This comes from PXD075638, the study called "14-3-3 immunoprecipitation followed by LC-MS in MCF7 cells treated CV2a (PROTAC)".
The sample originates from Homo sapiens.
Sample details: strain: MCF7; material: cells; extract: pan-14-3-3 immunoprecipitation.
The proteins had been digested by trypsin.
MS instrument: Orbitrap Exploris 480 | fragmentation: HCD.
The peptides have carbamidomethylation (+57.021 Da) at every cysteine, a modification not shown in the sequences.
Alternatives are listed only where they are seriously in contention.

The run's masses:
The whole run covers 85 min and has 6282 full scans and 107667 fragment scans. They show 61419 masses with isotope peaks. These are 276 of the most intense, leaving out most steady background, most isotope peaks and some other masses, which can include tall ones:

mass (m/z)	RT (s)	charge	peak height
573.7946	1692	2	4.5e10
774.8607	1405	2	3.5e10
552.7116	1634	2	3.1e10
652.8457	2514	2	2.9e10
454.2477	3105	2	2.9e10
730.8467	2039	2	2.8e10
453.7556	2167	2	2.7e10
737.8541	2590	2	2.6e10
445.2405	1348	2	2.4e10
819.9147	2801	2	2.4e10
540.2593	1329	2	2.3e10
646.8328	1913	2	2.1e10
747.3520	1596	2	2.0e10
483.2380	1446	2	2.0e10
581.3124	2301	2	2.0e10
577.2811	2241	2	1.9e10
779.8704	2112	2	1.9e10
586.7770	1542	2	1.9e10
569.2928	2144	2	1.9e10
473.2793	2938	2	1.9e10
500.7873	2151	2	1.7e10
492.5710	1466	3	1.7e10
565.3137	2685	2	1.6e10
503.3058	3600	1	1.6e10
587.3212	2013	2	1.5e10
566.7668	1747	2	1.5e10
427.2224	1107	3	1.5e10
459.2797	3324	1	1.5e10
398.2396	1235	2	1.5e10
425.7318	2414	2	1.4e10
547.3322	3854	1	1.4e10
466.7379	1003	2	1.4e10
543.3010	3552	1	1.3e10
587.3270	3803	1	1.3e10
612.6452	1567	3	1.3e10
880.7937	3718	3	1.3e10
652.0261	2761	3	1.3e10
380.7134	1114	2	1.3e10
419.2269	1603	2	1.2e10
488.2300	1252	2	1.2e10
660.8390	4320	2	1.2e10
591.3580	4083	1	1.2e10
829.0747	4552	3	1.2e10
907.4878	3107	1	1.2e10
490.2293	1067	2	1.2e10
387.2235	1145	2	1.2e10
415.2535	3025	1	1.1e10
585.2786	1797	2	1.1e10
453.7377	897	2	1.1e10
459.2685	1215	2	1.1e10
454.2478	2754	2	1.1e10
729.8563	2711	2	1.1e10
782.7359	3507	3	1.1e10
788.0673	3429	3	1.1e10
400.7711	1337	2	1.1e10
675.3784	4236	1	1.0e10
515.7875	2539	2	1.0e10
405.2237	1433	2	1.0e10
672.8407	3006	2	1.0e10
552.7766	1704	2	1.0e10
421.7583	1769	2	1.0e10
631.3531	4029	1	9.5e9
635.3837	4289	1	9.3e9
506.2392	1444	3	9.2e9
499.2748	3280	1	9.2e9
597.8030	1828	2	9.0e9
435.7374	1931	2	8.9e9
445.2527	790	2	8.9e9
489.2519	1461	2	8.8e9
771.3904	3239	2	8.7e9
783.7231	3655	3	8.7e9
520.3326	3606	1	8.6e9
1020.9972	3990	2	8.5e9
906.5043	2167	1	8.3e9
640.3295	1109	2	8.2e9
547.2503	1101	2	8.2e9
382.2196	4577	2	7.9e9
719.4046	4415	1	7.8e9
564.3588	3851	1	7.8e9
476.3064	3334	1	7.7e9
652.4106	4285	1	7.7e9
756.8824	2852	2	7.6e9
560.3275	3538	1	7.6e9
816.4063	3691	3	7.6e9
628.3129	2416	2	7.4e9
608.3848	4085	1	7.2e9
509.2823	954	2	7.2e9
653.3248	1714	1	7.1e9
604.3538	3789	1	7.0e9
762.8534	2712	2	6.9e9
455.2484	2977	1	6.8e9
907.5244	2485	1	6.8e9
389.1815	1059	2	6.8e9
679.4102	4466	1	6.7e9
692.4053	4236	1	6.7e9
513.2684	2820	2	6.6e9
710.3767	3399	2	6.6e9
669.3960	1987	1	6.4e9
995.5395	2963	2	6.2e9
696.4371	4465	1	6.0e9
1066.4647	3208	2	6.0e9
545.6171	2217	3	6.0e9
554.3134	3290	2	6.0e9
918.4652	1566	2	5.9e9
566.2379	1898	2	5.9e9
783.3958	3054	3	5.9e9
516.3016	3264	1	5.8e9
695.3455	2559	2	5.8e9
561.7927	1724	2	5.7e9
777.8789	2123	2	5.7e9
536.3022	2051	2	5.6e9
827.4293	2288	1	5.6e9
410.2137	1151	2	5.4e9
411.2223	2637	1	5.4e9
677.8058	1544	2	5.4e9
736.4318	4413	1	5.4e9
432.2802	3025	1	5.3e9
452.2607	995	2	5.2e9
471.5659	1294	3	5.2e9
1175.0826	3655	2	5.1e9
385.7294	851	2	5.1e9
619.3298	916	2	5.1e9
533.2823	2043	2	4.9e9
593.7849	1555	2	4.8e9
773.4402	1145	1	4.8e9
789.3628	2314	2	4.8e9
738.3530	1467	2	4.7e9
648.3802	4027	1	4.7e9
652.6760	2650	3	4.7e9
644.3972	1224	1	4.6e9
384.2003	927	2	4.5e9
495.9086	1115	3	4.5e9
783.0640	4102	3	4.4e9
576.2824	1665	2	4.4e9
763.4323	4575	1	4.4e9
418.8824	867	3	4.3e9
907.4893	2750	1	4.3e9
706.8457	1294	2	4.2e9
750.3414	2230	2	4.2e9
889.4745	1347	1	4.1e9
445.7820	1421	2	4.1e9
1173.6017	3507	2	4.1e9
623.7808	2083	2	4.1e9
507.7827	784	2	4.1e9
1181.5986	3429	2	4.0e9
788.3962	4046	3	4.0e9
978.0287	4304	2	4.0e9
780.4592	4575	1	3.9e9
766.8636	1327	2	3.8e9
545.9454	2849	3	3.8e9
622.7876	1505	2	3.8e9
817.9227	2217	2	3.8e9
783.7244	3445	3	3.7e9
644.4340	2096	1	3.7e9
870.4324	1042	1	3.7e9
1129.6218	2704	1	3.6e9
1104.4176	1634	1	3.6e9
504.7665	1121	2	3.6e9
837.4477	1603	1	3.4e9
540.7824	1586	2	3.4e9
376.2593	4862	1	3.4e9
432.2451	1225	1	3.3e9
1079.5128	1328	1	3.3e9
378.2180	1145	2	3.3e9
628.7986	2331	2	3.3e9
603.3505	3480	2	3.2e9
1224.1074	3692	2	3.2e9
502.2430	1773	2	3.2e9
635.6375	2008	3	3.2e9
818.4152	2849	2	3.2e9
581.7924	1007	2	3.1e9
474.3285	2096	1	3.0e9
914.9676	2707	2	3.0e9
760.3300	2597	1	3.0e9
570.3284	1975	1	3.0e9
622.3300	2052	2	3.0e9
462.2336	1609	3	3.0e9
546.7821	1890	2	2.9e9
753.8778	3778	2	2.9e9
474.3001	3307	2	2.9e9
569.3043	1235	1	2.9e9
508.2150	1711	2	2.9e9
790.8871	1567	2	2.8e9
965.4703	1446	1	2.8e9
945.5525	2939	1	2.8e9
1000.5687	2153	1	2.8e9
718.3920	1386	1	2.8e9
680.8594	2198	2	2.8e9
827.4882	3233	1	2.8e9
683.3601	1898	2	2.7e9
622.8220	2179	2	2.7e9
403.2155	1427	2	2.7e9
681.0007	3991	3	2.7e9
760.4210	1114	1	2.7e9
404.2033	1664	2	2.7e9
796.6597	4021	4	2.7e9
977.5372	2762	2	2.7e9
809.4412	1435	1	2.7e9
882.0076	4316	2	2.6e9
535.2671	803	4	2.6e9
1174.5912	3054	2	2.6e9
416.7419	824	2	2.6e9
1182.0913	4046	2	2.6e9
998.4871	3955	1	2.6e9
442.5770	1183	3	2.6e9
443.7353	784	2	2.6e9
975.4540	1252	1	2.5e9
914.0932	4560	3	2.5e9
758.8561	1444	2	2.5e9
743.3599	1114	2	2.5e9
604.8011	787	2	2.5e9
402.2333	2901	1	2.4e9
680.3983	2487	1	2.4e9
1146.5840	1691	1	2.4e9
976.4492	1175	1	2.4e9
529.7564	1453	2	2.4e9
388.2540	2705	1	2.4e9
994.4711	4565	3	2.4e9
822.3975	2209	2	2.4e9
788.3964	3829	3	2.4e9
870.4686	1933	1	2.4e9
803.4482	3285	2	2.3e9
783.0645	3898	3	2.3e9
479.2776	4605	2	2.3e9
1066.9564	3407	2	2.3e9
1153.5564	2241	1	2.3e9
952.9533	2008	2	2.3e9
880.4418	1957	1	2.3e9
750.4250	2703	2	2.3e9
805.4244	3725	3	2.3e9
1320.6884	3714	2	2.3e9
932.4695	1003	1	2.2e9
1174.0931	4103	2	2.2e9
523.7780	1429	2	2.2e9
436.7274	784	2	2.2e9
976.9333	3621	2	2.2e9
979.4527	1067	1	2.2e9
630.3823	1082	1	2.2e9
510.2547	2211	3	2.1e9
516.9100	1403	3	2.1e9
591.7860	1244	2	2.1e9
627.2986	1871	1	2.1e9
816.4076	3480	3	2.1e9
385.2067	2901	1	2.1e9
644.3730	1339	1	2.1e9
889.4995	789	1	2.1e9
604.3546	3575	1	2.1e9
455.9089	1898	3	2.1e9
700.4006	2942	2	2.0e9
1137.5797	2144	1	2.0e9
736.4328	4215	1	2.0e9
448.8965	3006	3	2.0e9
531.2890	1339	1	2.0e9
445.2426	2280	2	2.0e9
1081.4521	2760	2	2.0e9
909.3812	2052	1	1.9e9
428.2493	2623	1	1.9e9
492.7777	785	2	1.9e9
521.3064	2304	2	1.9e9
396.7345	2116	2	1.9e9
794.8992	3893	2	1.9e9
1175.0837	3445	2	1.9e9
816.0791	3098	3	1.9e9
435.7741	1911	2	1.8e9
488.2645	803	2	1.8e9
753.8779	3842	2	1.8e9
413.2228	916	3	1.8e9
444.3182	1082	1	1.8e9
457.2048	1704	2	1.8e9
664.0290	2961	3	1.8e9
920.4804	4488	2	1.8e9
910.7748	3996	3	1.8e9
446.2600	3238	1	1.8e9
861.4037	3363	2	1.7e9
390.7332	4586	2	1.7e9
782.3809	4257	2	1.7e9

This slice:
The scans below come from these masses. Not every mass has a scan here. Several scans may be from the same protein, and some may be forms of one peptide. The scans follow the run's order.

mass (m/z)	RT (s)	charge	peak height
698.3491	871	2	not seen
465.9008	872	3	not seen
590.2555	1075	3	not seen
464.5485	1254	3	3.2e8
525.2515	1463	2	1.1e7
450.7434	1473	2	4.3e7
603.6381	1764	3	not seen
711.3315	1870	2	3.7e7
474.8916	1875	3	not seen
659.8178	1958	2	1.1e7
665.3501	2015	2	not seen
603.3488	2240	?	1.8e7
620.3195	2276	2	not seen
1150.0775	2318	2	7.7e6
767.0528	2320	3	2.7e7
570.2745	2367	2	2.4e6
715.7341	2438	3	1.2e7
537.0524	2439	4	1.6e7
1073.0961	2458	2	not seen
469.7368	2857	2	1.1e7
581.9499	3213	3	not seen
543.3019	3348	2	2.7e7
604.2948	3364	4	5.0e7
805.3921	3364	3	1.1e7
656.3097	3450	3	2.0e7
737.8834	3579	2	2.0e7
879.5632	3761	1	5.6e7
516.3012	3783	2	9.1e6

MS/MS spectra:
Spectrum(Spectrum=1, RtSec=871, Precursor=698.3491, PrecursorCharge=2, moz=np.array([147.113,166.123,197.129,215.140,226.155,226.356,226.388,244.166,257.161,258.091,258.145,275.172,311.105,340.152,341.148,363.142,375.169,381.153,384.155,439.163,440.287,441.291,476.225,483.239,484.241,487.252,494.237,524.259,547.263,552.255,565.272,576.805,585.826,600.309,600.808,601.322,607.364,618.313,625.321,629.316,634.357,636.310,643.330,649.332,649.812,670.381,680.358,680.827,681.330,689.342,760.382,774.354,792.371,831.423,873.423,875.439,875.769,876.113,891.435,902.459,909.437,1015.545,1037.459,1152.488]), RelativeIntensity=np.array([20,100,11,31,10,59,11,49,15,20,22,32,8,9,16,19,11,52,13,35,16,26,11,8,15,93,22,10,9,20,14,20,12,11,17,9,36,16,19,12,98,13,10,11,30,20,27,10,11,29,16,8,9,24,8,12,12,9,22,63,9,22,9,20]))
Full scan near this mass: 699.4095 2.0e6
Likeliest peptide: ENHLAASSVPDQK
Confidence: confident
Peak identities:
y1: 147.11
y2: 275.17
y4: 487.25
y7: 760.38
y8: 831.42
y9: 902.46
y10: 1015.55
y11^2+: 576.81
b3: 381.15
b4: 494.24
b5: 565.27
b6: 636.31
b9: 909.44
y2-18: 257.16
y2-17: 258.15
b3-18: 363.14
b4-18: 476.23
b5-18: 547.26
b8-18: 792.37
b9-18: 891.44
b11-18^2+: 552.26
precursor-18^2+: 689.34
internal PDQ: 341.15

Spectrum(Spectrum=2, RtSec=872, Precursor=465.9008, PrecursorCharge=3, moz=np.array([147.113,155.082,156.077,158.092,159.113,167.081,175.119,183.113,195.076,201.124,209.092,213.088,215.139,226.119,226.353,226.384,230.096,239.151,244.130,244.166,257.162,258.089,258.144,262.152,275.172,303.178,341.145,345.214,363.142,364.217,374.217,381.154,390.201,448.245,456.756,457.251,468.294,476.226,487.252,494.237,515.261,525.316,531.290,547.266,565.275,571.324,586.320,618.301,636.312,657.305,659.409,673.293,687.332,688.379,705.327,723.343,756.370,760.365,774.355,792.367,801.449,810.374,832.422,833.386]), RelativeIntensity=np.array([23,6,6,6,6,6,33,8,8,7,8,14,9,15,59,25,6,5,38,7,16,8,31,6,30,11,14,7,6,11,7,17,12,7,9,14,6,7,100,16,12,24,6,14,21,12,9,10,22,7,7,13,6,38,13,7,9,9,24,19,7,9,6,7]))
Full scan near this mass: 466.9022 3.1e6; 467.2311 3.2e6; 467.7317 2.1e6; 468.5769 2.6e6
Same neutral mass as scan 1, at another charge and at about the same time. Shared peaks include scan 1's b3, b4, b5, b6, y1, y2 and y4.
Likeliest peptide: ENHLAASSVPDQK
Confidence: confident
Peak identities:
y1: 147.11
y2: 275.17
y3: 390.20
y4: 487.25
y4^2+: 244.13
y5: 586.32
b3: 381.15
b4: 494.24
b5: 565.28
b6: 636.31
b7: 723.34
b8: 810.37
y2-18: 257.16
y2-17: 258.14
b3-18: 363.14
b4-18: 476.23
b5-18: 547.27
b6-18: 618.30
b7-18: 705.33
b8-18: 792.37
internal PD: 213.09
internal PDQ: 341.15

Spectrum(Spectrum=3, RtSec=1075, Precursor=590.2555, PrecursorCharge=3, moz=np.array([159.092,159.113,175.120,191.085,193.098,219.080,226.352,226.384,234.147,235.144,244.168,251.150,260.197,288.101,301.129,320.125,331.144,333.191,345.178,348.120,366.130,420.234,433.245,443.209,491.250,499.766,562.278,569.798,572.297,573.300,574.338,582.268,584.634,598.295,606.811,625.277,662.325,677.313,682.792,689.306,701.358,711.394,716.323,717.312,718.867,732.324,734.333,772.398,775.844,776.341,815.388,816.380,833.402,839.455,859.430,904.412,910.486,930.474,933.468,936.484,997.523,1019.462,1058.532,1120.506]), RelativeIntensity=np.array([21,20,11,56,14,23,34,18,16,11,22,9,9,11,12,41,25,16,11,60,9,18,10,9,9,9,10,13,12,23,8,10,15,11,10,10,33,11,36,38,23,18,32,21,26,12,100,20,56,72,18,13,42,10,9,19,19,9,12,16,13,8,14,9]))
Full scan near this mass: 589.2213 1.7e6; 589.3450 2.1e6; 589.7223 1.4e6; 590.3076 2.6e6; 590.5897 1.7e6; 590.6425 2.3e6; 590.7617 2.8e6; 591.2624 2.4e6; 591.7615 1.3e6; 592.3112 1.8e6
Likeliest peptide: SMSVDETDKSPCEAGR
Confidence: confident
Peak identities:
y1: 175.12
y6: 689.31
y7: 776.34
y9: 1019.46
y10: 1120.51
y11^2+: 625.28
y12^2+: 682.79
y13^2+: 732.32
y14^2+: 775.84
b2: 219.08
b3-18: 288.10
a2: 191.09
internal TDK: 345.18
Likely co-fragmented peptide: IRDTSQASAQHQLWK, 3+, precursor 590.31. Ions: y2 333.19, b5 573.30, y4 574.34, b6 701.36, y5 711.39, b7 772.40, y6 839.46, b8 859.43, y7 910.49, y8 997.52, b10 1058.53

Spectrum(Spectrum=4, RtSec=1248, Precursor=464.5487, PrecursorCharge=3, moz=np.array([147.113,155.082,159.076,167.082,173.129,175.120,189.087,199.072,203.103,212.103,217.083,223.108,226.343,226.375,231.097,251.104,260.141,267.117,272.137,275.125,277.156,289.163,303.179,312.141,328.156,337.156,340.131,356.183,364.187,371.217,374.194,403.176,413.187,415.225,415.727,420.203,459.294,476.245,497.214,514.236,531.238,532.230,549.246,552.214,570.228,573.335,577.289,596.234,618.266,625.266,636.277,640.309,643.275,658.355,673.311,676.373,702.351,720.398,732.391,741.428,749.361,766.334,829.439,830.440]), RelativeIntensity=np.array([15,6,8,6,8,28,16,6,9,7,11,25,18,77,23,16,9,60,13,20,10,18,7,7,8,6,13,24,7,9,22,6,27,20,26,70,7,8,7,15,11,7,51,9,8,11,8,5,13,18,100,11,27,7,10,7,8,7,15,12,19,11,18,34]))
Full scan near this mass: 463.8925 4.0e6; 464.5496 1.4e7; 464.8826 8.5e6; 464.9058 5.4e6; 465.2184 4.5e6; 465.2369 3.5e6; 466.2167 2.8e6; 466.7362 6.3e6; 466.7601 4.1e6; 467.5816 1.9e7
Likeliest peptide: [Formyl]-NTRNEISEMNR
Confidence: fairly confident
Peak identities:
y1: 175.12
y2: 289.16
y3: 420.20
y4: 549.25
y4^2+: 275.13
y5: 636.28
y6: 749.36
b4: 514.24
b5: 643.28
y2-17: 272.14
y3-17: 403.18
y4-18: 531.24
y5-18: 618.27
b4-17: 497.21
b5-18: 625.27

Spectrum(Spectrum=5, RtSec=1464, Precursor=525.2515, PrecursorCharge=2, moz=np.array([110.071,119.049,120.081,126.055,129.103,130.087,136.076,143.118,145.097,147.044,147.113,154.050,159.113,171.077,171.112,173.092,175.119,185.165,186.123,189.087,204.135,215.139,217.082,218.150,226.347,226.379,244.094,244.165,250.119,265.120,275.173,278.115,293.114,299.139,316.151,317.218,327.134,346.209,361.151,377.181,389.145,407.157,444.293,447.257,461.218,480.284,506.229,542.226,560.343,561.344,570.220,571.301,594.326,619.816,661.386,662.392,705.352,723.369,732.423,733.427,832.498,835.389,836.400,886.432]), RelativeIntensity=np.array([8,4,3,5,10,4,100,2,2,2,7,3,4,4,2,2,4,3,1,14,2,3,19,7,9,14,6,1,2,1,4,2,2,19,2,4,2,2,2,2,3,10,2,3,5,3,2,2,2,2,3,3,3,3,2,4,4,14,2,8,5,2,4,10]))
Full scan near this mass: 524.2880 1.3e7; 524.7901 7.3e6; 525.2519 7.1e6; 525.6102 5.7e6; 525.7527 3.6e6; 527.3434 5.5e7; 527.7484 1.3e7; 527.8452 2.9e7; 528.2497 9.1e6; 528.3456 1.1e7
Likeliest peptide: YYENYVAK
Confidence: confident
Peak identities:
y1: 147.11
y2: 218.15
y3: 317.22
y4: 480.28
y5: 594.33
y6: 723.37
y7: 886.43
b2: 327.13
b4: 570.22
y1-18: 129.10
y1-17: 130.09
y6-18: 705.35
a2: 299.14
a4: 542.23
internal VA-28: 143.12
internal VA: 171.11
internal EN: 244.09
internal NY-28: 250.12
internal YE-28: 265.12
internal NY: 278.12
internal YE: 293.11
internal NYV: 377.18
internal YEN-18: 389.15
internal YEN: 407.16
internal ENYV: 506.23
immonium Y: 136.08
Likely co-fragmented peptide: SEVATLTAAGK, 2+, precursor 524.29. Ions: y2 204.14, b2 217.08, y3 275.17, b3 316.15, y4 346.21, y5 447.26, y6 560.34, y7 661.39, y8 732.42

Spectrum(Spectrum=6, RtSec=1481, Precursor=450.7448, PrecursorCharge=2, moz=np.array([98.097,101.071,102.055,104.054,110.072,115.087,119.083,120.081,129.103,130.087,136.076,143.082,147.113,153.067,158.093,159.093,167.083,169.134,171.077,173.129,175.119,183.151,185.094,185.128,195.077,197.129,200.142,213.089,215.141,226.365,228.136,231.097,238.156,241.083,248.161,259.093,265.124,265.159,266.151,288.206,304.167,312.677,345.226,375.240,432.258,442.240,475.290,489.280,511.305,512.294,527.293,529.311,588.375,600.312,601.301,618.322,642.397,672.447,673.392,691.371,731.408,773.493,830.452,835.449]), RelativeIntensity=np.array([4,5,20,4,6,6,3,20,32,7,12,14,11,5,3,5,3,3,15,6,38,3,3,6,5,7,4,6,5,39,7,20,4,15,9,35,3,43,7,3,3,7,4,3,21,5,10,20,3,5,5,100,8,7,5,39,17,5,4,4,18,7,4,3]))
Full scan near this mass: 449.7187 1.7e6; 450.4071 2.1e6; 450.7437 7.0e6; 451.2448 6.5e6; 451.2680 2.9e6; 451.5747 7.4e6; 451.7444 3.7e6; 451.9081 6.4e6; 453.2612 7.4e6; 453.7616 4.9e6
Likeliest peptide: EELPSAVR
Confidence: confident
Peak identities:
y1: 175.12
y3: 345.23
y4: 432.26
y5: 529.31
y5^2+: 265.16
y6: 642.40
b2: 259.09
y1-17: 158.09
y5-18: 511.31
b2-18: 241.08
a1: 102.06
a2: 231.10
internal PS-18: 167.08
internal PS: 185.09

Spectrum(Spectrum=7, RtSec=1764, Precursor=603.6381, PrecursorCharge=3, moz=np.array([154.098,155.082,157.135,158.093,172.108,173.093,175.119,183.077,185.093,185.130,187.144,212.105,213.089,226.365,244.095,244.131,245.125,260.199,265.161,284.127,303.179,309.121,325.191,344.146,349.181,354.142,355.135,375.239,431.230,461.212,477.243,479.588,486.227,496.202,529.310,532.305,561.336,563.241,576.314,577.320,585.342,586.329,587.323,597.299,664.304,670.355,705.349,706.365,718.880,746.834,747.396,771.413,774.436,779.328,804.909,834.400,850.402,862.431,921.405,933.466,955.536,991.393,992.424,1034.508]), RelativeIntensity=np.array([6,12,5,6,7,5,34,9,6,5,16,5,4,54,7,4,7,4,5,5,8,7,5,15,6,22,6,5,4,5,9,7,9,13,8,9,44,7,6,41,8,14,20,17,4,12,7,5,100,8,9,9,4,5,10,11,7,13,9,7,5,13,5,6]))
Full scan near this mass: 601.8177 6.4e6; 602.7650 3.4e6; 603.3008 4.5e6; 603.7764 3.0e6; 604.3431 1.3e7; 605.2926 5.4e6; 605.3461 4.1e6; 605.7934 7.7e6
Likeliest peptide: QAGDPGEPREELPSAVR as its M+1 isotope
Confidence: fairly confident
Peak identities:
y1: 175.12
y5: 529.31
y5^2+: 265.16
y10^2+: 577.32
y12^2+: 670.36
y13^2+: 718.88
y15^2+: 804.91
y1-17: 158.09
b2-17: 183.08
b4-18: 354.14
a2: 172.11
precursor-18^3+: 597.30
internal AGD: 244.10
internal PGE: 284.13

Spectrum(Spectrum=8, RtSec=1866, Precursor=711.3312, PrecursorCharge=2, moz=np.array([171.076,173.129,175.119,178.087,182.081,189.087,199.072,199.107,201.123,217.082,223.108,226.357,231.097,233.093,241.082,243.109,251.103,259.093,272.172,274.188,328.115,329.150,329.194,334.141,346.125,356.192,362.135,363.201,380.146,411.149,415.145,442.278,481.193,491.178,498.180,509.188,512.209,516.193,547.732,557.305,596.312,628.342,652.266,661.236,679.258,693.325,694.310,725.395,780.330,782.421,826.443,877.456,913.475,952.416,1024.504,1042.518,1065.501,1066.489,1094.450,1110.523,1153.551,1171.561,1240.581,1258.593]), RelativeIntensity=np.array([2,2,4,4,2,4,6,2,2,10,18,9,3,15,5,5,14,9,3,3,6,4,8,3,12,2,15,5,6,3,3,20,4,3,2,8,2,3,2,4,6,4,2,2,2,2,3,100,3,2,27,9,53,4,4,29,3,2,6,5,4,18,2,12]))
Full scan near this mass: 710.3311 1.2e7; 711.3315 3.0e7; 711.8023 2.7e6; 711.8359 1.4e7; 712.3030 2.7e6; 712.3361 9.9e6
Likeliest peptide: YSEESTPADLGPR
Confidence: confident
Peak identities:
y1: 175.12
y2: 272.17
y3: 329.19
y4: 442.28
y5: 557.31
y6: 628.34
y7: 725.40
y7^2+: 363.20
y8: 826.44
y9: 913.48
y10: 1042.52
y11: 1171.56
y12: 1258.59
b2: 251.10
b3: 380.15
b4: 509.19
y10-18: 1024.50
y11-18: 1153.55
y12-18: 1240.58
b2-18: 233.09
b3-18: 362.14
b4-18: 491.18
b6-18: 679.26
a2: 223.11
a4: 481.19
internal ST-18: 171.08
internal ST: 189.09
internal SE-18: 199.07
internal TP: 199.11
internal SE: 217.08
internal EE-28: 231.10
internal EE-18: 241.08
internal EE: 259.09
internal SEE-18: 328.12
internal SEE: 346.13

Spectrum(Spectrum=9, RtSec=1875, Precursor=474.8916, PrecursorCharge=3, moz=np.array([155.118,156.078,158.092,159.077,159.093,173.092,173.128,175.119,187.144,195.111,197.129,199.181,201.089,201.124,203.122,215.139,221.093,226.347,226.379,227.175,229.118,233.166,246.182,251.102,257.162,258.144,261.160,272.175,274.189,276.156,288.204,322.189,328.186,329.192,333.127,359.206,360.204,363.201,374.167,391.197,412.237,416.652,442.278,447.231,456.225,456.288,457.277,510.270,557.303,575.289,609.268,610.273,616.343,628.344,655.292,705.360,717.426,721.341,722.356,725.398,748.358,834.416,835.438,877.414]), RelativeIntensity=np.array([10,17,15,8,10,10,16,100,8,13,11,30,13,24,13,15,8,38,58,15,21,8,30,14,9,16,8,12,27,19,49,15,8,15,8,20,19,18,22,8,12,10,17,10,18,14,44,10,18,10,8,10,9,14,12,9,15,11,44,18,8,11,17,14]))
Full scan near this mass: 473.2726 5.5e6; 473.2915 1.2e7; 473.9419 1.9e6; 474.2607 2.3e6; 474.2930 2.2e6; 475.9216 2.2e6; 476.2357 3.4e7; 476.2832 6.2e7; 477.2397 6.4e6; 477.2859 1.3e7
Likeliest peptide: YSEESTPADLGPR as its M+1 isotope
Confidence: confident
Peak identities:
y1: 175.12
y2: 272.18
y3: 329.19
y4: 442.28
y5: 557.30
y6: 628.34
y7: 725.40
y7^2+: 363.20
b2: 251.10
y1-17: 158.09

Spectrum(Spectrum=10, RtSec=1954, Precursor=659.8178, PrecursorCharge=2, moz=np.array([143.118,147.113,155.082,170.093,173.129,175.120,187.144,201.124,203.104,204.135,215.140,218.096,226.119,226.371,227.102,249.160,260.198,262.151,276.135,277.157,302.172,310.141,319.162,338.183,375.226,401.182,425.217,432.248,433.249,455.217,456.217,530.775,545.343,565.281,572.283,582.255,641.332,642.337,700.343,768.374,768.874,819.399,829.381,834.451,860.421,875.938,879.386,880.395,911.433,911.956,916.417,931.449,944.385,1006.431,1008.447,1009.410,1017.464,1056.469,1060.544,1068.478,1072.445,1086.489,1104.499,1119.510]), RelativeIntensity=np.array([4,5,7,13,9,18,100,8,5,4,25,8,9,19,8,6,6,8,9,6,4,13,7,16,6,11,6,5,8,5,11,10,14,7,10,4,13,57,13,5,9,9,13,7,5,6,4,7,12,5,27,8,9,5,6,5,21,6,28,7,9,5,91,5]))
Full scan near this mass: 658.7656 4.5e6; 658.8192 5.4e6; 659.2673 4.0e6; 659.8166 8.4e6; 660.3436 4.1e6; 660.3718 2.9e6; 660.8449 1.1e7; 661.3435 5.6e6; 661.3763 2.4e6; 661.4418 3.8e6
Likeliest peptide: TLSTSEQFYSR
Confidence: confident
Peak identities:
y1: 175.12
y2: 262.15
y3: 425.22
y4: 572.28
y5: 700.34
y6: 829.38
y7: 916.42
y8: 1017.46
y9: 1104.50
b2: 215.14
b3: 302.17
y9-18: 1086.49
a2: 187.14
internal LS-28: 173.13
internal LS: 201.12
internal QF: 276.14

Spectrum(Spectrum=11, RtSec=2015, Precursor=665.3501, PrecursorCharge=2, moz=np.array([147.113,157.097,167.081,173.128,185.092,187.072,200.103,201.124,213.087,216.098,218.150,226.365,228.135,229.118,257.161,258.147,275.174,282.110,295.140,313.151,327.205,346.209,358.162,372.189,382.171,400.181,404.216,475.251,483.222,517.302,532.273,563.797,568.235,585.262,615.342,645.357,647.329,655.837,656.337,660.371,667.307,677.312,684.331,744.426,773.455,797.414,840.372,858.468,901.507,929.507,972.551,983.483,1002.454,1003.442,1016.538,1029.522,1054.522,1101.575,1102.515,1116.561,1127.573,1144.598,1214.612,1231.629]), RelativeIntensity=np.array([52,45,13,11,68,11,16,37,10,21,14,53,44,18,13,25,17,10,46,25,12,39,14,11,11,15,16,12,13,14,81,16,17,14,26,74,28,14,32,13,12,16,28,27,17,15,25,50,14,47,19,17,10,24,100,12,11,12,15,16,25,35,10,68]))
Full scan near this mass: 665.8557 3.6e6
Likeliest peptide: EVEAQLEEVRK
Confidence: fairly confident
Peak identities:
y1: 147.11
y5: 660.37
y6: 773.46
y7: 901.51
y8: 972.55
y9: 1101.58
b2: 229.12
b3: 358.16
a2: 201.12
precursor-18^2+: 656.34

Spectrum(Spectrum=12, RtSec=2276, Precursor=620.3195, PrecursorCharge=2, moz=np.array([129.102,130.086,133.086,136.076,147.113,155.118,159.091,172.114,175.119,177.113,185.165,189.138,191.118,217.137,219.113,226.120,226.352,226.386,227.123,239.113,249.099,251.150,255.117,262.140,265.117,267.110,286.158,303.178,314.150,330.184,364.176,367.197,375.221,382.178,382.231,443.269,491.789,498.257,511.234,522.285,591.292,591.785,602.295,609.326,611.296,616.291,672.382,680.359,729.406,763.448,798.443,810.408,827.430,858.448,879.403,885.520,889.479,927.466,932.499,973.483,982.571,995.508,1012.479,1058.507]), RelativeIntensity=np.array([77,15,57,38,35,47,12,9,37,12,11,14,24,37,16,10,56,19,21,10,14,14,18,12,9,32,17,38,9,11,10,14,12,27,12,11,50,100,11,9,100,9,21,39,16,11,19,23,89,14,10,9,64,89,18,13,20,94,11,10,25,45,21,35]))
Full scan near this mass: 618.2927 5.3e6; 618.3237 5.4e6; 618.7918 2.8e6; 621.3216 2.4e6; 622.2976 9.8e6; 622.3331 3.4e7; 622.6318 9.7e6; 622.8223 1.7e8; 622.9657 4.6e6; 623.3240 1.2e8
Likeliest peptide: MIHEGPLTWR
Confidence: confident
Peak identities:
y1: 175.12
y5: 672.38
y6: 729.41
y7: 858.45
y8: 995.51
y8^2+: 498.26
b4: 511.23
b2-18: 227.12
b3-18: 364.18
a2: 217.14
immonium W: 159.09

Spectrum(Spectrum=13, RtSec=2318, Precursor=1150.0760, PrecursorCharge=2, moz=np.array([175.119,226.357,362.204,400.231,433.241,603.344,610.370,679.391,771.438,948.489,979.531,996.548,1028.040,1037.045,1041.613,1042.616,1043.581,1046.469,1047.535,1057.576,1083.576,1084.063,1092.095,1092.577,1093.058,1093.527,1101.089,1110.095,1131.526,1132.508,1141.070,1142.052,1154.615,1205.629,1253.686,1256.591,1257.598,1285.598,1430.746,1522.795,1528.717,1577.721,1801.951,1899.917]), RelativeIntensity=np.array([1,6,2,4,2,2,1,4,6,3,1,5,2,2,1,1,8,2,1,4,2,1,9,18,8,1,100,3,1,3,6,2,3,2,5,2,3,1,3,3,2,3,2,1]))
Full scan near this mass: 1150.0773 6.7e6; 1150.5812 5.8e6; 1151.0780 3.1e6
Likeliest peptide: DKRPLS[Phospho]GPDVGTPQPAGLASGAK
Confidence: confident
Peak identities:
y4: 362.20
y5: 433.24
y7: 603.34
y9: 771.44
y11: 996.55
y13: 1154.62
y14: 1253.69
y17: 1522.80
y20: 1899.92
b3: 400.23
b5: 610.37
b9: 1046.47
b14: 1528.72
y11-17: 979.53
y20-98: 1801.95
y22-98^2+: 1043.58
b6-98: 679.39
b9-98: 948.49
b12-98: 1205.63
b12-18: 1285.60
b14-98: 1430.75
b22-98^2+: 1028.04
precursor-98^2+: 1101.09
precursor-18^2+: 1141.07

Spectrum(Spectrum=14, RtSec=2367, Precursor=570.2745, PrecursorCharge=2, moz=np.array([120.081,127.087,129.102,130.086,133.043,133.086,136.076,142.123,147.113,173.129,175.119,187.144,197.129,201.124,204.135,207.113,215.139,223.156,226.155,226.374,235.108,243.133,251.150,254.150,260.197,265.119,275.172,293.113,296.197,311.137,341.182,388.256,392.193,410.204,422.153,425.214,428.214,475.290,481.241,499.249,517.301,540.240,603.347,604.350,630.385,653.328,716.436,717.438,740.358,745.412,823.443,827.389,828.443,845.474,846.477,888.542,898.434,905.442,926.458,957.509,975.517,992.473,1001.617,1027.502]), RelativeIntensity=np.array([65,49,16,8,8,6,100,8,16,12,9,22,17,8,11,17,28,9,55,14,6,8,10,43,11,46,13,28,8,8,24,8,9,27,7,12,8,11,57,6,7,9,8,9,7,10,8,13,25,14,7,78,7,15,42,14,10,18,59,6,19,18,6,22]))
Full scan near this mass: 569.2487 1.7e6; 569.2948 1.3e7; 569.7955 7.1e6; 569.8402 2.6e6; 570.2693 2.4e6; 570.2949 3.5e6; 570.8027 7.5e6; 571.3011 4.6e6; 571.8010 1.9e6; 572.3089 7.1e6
Likeliest peptide: FSCDIEQLK
Confidence: confident
Peak identities:
y1: 147.11
y2: 260.20
y3: 388.26
y4: 517.30
y5: 630.39
y6: 745.41
y7: 905.44
y8: 992.47
b2: 235.11
y1-18: 129.10
y1-17: 130.09
a2: 207.11
immonium F: 120.08
immonium C(cam): 133.04
Likely co-fragmented peptide: LTVSSLDYSR, 2+, precursor 570.80. Ions: y1 175.12, b2 215.14, y3 425.21, y4 540.24, y5 653.33, y6 740.36, y7 827.39, y8 926.46, y9 1027.50

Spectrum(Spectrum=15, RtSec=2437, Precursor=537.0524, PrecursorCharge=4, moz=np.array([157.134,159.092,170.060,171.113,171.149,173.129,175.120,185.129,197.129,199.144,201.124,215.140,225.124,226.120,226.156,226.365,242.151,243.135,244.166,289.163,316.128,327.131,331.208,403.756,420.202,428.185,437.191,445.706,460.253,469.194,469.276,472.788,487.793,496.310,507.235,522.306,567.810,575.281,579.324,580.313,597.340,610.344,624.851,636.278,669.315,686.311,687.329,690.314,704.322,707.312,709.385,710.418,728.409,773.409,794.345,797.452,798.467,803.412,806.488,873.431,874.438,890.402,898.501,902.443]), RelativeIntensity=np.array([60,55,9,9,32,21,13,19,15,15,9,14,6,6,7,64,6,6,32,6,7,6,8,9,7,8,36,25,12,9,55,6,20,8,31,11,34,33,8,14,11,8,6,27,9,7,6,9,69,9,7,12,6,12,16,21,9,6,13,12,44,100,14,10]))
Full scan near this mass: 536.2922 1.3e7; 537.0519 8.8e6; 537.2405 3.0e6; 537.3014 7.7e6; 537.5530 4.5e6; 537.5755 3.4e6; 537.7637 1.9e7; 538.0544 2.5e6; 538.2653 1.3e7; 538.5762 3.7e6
Likeliest peptide: RPKPLVDPACITSIQPGAPK
Confidence: fairly confident
Peak identities:
y2: 244.17
y5: 469.28
y6: 597.34
y7: 710.42
y8: 797.45
y9: 898.50
b7: 806.49
b9^2+: 487.79
b10^2+: 567.81
y2-18: 226.16
y6-17: 580.31
b13-18^2+: 709.39
Likely co-fragmented peptide: ELEDVTESAESMNR, 3+, precursor 537.24. Ions: y1 175.12, b2 243.14, y2 289.16, y3 420.20, y4 507.24, y5 636.28, y6 707.31, y7 794.35

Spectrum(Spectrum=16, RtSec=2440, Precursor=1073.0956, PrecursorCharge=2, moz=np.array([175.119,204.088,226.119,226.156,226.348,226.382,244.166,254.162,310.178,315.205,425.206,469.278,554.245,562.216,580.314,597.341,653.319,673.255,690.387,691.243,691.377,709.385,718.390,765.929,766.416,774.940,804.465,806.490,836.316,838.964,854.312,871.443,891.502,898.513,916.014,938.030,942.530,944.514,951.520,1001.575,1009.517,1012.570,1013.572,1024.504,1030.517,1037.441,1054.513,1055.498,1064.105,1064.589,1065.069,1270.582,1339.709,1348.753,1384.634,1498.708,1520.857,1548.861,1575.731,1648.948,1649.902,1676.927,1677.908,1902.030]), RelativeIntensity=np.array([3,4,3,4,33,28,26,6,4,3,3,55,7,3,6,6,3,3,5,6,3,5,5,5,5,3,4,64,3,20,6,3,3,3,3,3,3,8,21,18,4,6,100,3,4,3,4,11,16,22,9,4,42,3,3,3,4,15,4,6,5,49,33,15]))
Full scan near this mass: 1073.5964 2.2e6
The same neutral mass as scan 15, at another charge and at about the same time. The peaks in common include scan 15's b7, y2, y5, y6 and y9.
Likeliest peptide: RPKPLVDPACITSIQPGAPK
Confidence: fairly confident
Peak identities:
y2: 244.17
y3: 315.21
y5: 469.28
y6: 597.34
y9: 898.51
y13: 1339.71
b2: 254.16
b7: 806.49
b12: 1348.75
b13^2+: 718.39
b14: 1548.86
b14^2+: 774.94
b15: 1676.93
b15^2+: 838.96
b18: 1902.03
b18^2+: 951.52
y2-18: 226.16
y6-17: 580.31
b13-18^2+: 709.39
b14-18^2+: 765.93
b14-17^2+: 766.42
a14: 1520.86
precursor-18^2+: 1064.11
precursor-17^2+: 1064.59
internal QP: 226.12

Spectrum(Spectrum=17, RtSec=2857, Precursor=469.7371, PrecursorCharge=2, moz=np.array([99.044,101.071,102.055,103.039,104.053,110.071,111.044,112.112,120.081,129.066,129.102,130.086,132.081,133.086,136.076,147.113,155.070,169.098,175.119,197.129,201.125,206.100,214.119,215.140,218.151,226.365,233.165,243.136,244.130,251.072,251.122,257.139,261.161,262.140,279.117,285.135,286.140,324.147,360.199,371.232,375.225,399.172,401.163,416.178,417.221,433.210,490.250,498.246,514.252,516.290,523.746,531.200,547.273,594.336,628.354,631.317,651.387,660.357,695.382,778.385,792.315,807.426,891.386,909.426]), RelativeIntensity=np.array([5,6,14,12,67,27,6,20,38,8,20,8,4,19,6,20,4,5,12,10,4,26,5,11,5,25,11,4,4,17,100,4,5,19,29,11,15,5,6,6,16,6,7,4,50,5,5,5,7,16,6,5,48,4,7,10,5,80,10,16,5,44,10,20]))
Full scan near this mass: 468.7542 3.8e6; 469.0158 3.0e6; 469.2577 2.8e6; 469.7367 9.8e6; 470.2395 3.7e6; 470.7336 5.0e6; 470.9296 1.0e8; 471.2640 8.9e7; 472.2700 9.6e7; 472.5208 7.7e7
Likeliest peptide: MFIGDLDK
Confidence: confident
Peak identities:
y1: 147.11
y2: 262.14
y3: 375.23
y4: 490.25
y5: 547.27
y6: 660.36
y7: 807.43
b2: 279.12
y1-18: 129.10
y1-17: 130.09
y2-18: 244.13
a2: 251.12
internal FI-28: 233.17
internal FI: 261.16
internal IGD: 286.14
internal FIGD: 433.21
immonium M: 104.05
immonium F: 120.08
Likely co-fragmented peptide: VNFHMFDVGGQR, 3+, precursor 469.56. Ions: y1 175.12, b2 214.12, y3 360.20, y4 417.22, b4 498.25, y5 516.29, y6 631.32, y7 778.39, b7 891.39, y8 909.43

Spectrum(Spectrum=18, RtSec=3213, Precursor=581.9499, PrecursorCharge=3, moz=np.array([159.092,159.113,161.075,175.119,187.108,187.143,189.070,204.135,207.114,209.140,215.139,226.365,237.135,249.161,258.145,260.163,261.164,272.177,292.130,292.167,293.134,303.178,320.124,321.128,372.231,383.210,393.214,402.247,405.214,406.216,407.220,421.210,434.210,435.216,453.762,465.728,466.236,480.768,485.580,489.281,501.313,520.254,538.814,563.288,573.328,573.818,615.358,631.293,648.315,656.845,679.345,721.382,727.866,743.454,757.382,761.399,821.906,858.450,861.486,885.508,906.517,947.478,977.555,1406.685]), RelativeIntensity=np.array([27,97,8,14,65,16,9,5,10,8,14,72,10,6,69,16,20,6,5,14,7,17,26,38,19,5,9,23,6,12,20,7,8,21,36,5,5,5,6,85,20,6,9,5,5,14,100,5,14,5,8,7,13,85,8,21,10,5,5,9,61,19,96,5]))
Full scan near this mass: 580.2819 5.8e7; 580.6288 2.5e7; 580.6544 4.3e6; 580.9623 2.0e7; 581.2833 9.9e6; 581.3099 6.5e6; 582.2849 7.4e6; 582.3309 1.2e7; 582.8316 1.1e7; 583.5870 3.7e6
Likeliest peptide: GMTPGEAEIHFLENAK
Confidence: fairly confident
Peak identities:
y6: 721.38
y7: 858.45
y12^2+: 679.35
y13^2+: 727.87
y13^3+: 485.58
b2: 189.07
y7-17^2+: 421.21
a2: 161.08
Likely co-fragmented peptide: LTWLQNMAGK, 2+, precursor 581.31. Ions: y2 204.14, b2 215.14, y5 520.25, y6 648.32, y7 761.40, y8 947.48

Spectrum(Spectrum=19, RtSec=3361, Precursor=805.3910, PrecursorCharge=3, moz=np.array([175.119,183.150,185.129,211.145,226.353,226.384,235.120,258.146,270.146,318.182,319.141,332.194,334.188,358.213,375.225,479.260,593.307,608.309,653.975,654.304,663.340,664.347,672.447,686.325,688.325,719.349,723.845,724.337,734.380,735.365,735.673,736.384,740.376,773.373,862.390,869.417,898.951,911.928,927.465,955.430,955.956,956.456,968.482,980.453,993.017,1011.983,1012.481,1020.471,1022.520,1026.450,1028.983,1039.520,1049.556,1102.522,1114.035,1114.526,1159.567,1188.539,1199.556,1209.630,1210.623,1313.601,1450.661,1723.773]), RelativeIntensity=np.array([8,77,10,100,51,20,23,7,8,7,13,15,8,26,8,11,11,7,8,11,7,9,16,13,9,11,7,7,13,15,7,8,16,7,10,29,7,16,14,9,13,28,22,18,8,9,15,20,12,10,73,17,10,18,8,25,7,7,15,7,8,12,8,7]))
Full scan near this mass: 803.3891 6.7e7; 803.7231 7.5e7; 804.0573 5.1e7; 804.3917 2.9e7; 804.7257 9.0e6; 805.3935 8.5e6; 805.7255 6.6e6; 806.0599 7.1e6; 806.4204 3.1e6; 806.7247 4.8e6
Likeliest peptide: PLFPHVLCHNCAVEFNFGQK
Confidence: confident
Peak identities:
y3: 332.19
y4: 479.26
y5: 593.31
y6: 740.38
y7: 869.42
y8: 968.48
y9: 1039.52
y10: 1199.56
y11: 1313.60
y12: 1450.66
y14: 1723.77
y14^2+: 862.39
y15^2+: 911.93
y16^2+: 980.45
y17^2+: 1028.98
y17^3+: 686.33
y18^2+: 1102.52
b2: 211.15
b3: 358.21
b10^2+: 608.31
b11^2+: 688.33
b12^2+: 723.85
b13^2+: 773.37
y2-17: 258.15
y17-17^2+: 1020.47
a2: 183.15
internal PH: 235.12
internal NFG: 319.14
internal PHV: 334.19

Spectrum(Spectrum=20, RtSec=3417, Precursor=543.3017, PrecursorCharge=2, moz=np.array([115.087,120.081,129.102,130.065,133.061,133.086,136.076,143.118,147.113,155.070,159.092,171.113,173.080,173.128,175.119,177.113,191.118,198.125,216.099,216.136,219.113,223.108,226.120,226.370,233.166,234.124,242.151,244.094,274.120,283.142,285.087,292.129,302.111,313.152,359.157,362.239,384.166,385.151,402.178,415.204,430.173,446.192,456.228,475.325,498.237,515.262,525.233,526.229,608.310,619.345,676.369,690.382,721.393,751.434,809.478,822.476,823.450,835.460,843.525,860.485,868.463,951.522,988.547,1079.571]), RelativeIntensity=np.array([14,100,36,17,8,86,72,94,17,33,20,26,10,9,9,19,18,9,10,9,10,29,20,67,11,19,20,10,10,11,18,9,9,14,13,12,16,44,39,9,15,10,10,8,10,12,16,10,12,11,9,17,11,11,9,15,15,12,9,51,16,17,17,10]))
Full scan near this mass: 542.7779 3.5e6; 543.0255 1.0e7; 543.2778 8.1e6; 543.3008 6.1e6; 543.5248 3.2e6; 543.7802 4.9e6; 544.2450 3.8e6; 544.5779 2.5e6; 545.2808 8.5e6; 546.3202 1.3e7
Likeliest peptide: PQGLATLETR
Confidence: fairly confident
Peak identities:
y1: 175.12
y5: 619.35
y6: 690.38
y8: 860.49
y9: 988.55
b2: 226.12
b3: 283.14
a2: 198.13

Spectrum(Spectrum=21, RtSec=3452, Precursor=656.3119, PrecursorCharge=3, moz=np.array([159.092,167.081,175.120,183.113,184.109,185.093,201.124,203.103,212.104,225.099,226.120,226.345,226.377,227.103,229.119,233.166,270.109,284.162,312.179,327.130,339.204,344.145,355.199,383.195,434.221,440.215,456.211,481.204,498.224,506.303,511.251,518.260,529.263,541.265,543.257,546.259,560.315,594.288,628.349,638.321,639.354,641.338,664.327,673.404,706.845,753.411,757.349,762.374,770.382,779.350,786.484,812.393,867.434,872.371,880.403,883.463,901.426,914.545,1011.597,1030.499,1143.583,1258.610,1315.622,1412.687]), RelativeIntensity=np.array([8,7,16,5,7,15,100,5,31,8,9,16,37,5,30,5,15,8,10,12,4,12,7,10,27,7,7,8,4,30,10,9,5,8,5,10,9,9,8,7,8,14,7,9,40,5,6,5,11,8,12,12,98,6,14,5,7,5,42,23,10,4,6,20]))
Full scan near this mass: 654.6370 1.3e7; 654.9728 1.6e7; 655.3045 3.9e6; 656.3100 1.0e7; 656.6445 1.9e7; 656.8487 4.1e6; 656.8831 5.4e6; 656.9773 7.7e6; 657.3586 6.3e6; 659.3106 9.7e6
Likeliest peptide: DLDPNPGDLYPESLEHR
Confidence: confident
Peak identities:
y1: 175.12
y2: 312.18
y5: 641.34
y6: 770.38
y7: 867.43
y7^2+: 434.22
y8: 1030.50
y9: 1143.58
y10: 1258.61
y11: 1315.62
y12: 1412.69
y12^2+: 706.85
y14^2+: 812.39
b2: 229.12
b3: 344.15
a2: 201.12
internal PN-28: 184.11
internal PN: 212.10
internal PE: 227.10
internal PGD: 270.11
internal DPN: 327.13
internal PGDL: 383.20
internal LDPN: 440.22
internal PNPGD: 481.20
internal PGDLY: 546.26
internal PNPGDL: 594.29

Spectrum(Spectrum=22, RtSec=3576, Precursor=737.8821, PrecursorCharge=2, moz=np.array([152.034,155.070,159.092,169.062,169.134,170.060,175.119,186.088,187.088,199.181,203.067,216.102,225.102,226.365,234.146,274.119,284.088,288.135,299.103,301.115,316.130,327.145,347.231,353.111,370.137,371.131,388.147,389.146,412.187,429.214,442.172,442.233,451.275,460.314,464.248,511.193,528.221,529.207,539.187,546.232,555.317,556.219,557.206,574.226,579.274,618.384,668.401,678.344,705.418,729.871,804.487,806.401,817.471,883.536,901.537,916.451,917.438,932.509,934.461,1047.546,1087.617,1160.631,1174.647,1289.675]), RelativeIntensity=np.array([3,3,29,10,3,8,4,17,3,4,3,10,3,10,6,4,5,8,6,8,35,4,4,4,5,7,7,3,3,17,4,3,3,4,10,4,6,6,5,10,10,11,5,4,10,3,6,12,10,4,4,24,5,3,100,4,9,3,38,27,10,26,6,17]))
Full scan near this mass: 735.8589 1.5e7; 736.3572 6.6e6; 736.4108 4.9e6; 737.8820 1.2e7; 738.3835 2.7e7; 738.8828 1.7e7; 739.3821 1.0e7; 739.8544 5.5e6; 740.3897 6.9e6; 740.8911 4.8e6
Likeliest peptide: GQDSWPVSSALLSK
Confidence: confident
Peak identities:
y2: 234.15
y3: 347.23
y4: 460.31
y6: 618.38
y7: 705.42
y8: 804.49
y9: 901.54
y9^2+: 451.28
y10: 1087.62
y11: 1174.65
y12: 1289.68
b2: 186.09
b3: 301.12
b4: 388.15
b5: 574.23
y9-18: 883.54
b2-17: 169.06
b3-17: 284.09
b4-18: 370.14
b5-18: 556.22
b5-17: 557.21
a5: 546.23
internal DS: 203.07
internal SW: 274.12
internal DSW: 389.15
internal PVSSA: 442.23
internal PVSSAL: 555.32
immonium W: 159.09
Likely co-fragmented peptide: WELLQQVDTSTR, 2+, precursor 738.38. Ions: y1 175.12, b2 316.13, b3 429.21, y4 464.25, y5 579.27, y6 678.34, y7 806.40, y8 934.46, y9 1047.55, y10 1160.63

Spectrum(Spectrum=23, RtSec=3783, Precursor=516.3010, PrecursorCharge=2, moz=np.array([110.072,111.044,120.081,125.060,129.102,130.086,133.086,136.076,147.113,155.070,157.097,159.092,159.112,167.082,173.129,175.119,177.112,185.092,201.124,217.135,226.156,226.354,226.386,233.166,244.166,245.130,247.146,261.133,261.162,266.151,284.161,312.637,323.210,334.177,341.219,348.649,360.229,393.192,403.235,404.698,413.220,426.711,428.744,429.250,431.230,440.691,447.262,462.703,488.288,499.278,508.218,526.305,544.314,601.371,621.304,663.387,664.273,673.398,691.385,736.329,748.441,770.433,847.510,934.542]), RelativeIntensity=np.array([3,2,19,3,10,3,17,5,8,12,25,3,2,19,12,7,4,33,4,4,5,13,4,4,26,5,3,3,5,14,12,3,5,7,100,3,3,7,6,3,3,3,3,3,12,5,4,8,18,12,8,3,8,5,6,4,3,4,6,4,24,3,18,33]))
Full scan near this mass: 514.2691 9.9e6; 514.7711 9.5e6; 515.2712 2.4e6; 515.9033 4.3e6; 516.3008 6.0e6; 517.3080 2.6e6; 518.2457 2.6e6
Likeliest peptide: PSVFIFPPK
Confidence: confident
Peak identities:
y1: 147.11
y2: 244.17
y3: 341.22
y4: 488.29
y5: 601.37
y6: 748.44
y7: 847.51
y8: 934.54
b2: 185.09
b3: 284.16
b4: 431.23
b5: 544.31
b6: 691.39
y1-18: 129.10
y1-17: 130.09
y2-18: 226.16
y3-18: 323.21
b2-18: 167.08
b3-18: 266.15
b4-18: 413.22
b5-18: 526.31
b7-18: 770.43
a2: 157.10
a4: 403.24
a6: 663.39
internal FP-28: 217.14
internal FI-28: 233.17
internal FP: 245.13
internal VF: 247.15
internal FI: 261.16
internal SVF: 334.18
internal VFI: 360.23
internal SVFI: 447.26
immonium F: 120.08

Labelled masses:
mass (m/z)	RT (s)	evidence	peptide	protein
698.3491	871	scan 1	ENHLAASSVPDQK	COBLL1
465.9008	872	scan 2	ENHLAASSVPDQK	COBLL1
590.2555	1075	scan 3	SMSVDETDKSPCEAGR	COBLL1
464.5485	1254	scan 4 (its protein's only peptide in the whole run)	[Formyl]-NTRNEISEMNR	KRT7 (or a close relative) (rests on one peptide)
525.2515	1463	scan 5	YYENYVAK	RNF41
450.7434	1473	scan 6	EELPSAVR	SHROOM2
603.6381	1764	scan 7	QAGDPGEPREELPSAVR as its M+1 isotope	SHROOM2
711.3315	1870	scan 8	YSEESTPADLGPR	SHROOM2
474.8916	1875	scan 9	YSEESTPADLGPR as its M+1 isotope	SHROOM2
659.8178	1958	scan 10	TLSTSEQFYSR	SHROOM2
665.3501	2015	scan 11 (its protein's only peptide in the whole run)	EVEAQLEEVRK	FAM184B (rests on one peptide)
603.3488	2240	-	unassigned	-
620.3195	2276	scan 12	MIHEGPLTWR	ARHGEF11
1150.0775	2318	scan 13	DKRPLS[Phospho]GPDVGTPQPAGLASGAK	PAK4
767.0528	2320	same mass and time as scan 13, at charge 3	DKRPLS[Phospho]GPDVGTPQPAGLASGAK	PAK4
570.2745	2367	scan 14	FSCDIEQLK	SPATS2L
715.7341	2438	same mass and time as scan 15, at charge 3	RPKPLVDPACITSIQPGAPK	PAK4
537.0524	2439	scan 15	RPKPLVDPACITSIQPGAPK	PAK4
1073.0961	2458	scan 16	RPKPLVDPACITSIQPGAPK	PAK4
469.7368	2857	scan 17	MFIGDLDK	SHROOM2 (or a close relative)
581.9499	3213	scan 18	GMTPGEAEIHFLENAK	EPB41L1
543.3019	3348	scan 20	PQGLATLETR	RNF41
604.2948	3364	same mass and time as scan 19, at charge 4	PLFPHVLCHNCAVEFNFGQK	HNRNPU
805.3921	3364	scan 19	PLFPHVLCHNCAVEFNFGQK	HNRNPU
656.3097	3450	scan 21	DLDPNPGDLYPESLEHR	SHROOM2
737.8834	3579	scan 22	GQDSWPVSSALLSK	SHROOM2
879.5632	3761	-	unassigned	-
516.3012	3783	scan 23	PSVFIFPPK	-

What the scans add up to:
- Scans 1, 2 and 3: 2 peptides of Cordon-bleu protein-like 1 (COBLL1, Q53SF7). These scans cover residues 324-339 and 578-590 of its 1128 residues.
- Scans 5 and 20: 2 peptides of E3 ubiquitin-protein ligase NRDP1 (RNF41, Q9H4P4). These scans cover residues 256-265 and 271-278 of its 317 residues.
- Scans 6, 7, 8, 9, 10, 17, 21 and 22: 7 peptides of Protein Shroom2 (SHROOM2, Q13796). These scans cover residues 701-717, 939-955, 1021-1033, 1045-1058, 1249-1259 and 1490-1497 of its 1616 residues. 1 of the peptides could also come from a close relative.
- Scans 13, 15 and 16: 2 peptides of Serine/threonine-protein kinase PAK 4 (PAK4, O96013). These scans cover residues 49-68 and 176-198 of its 591 residues.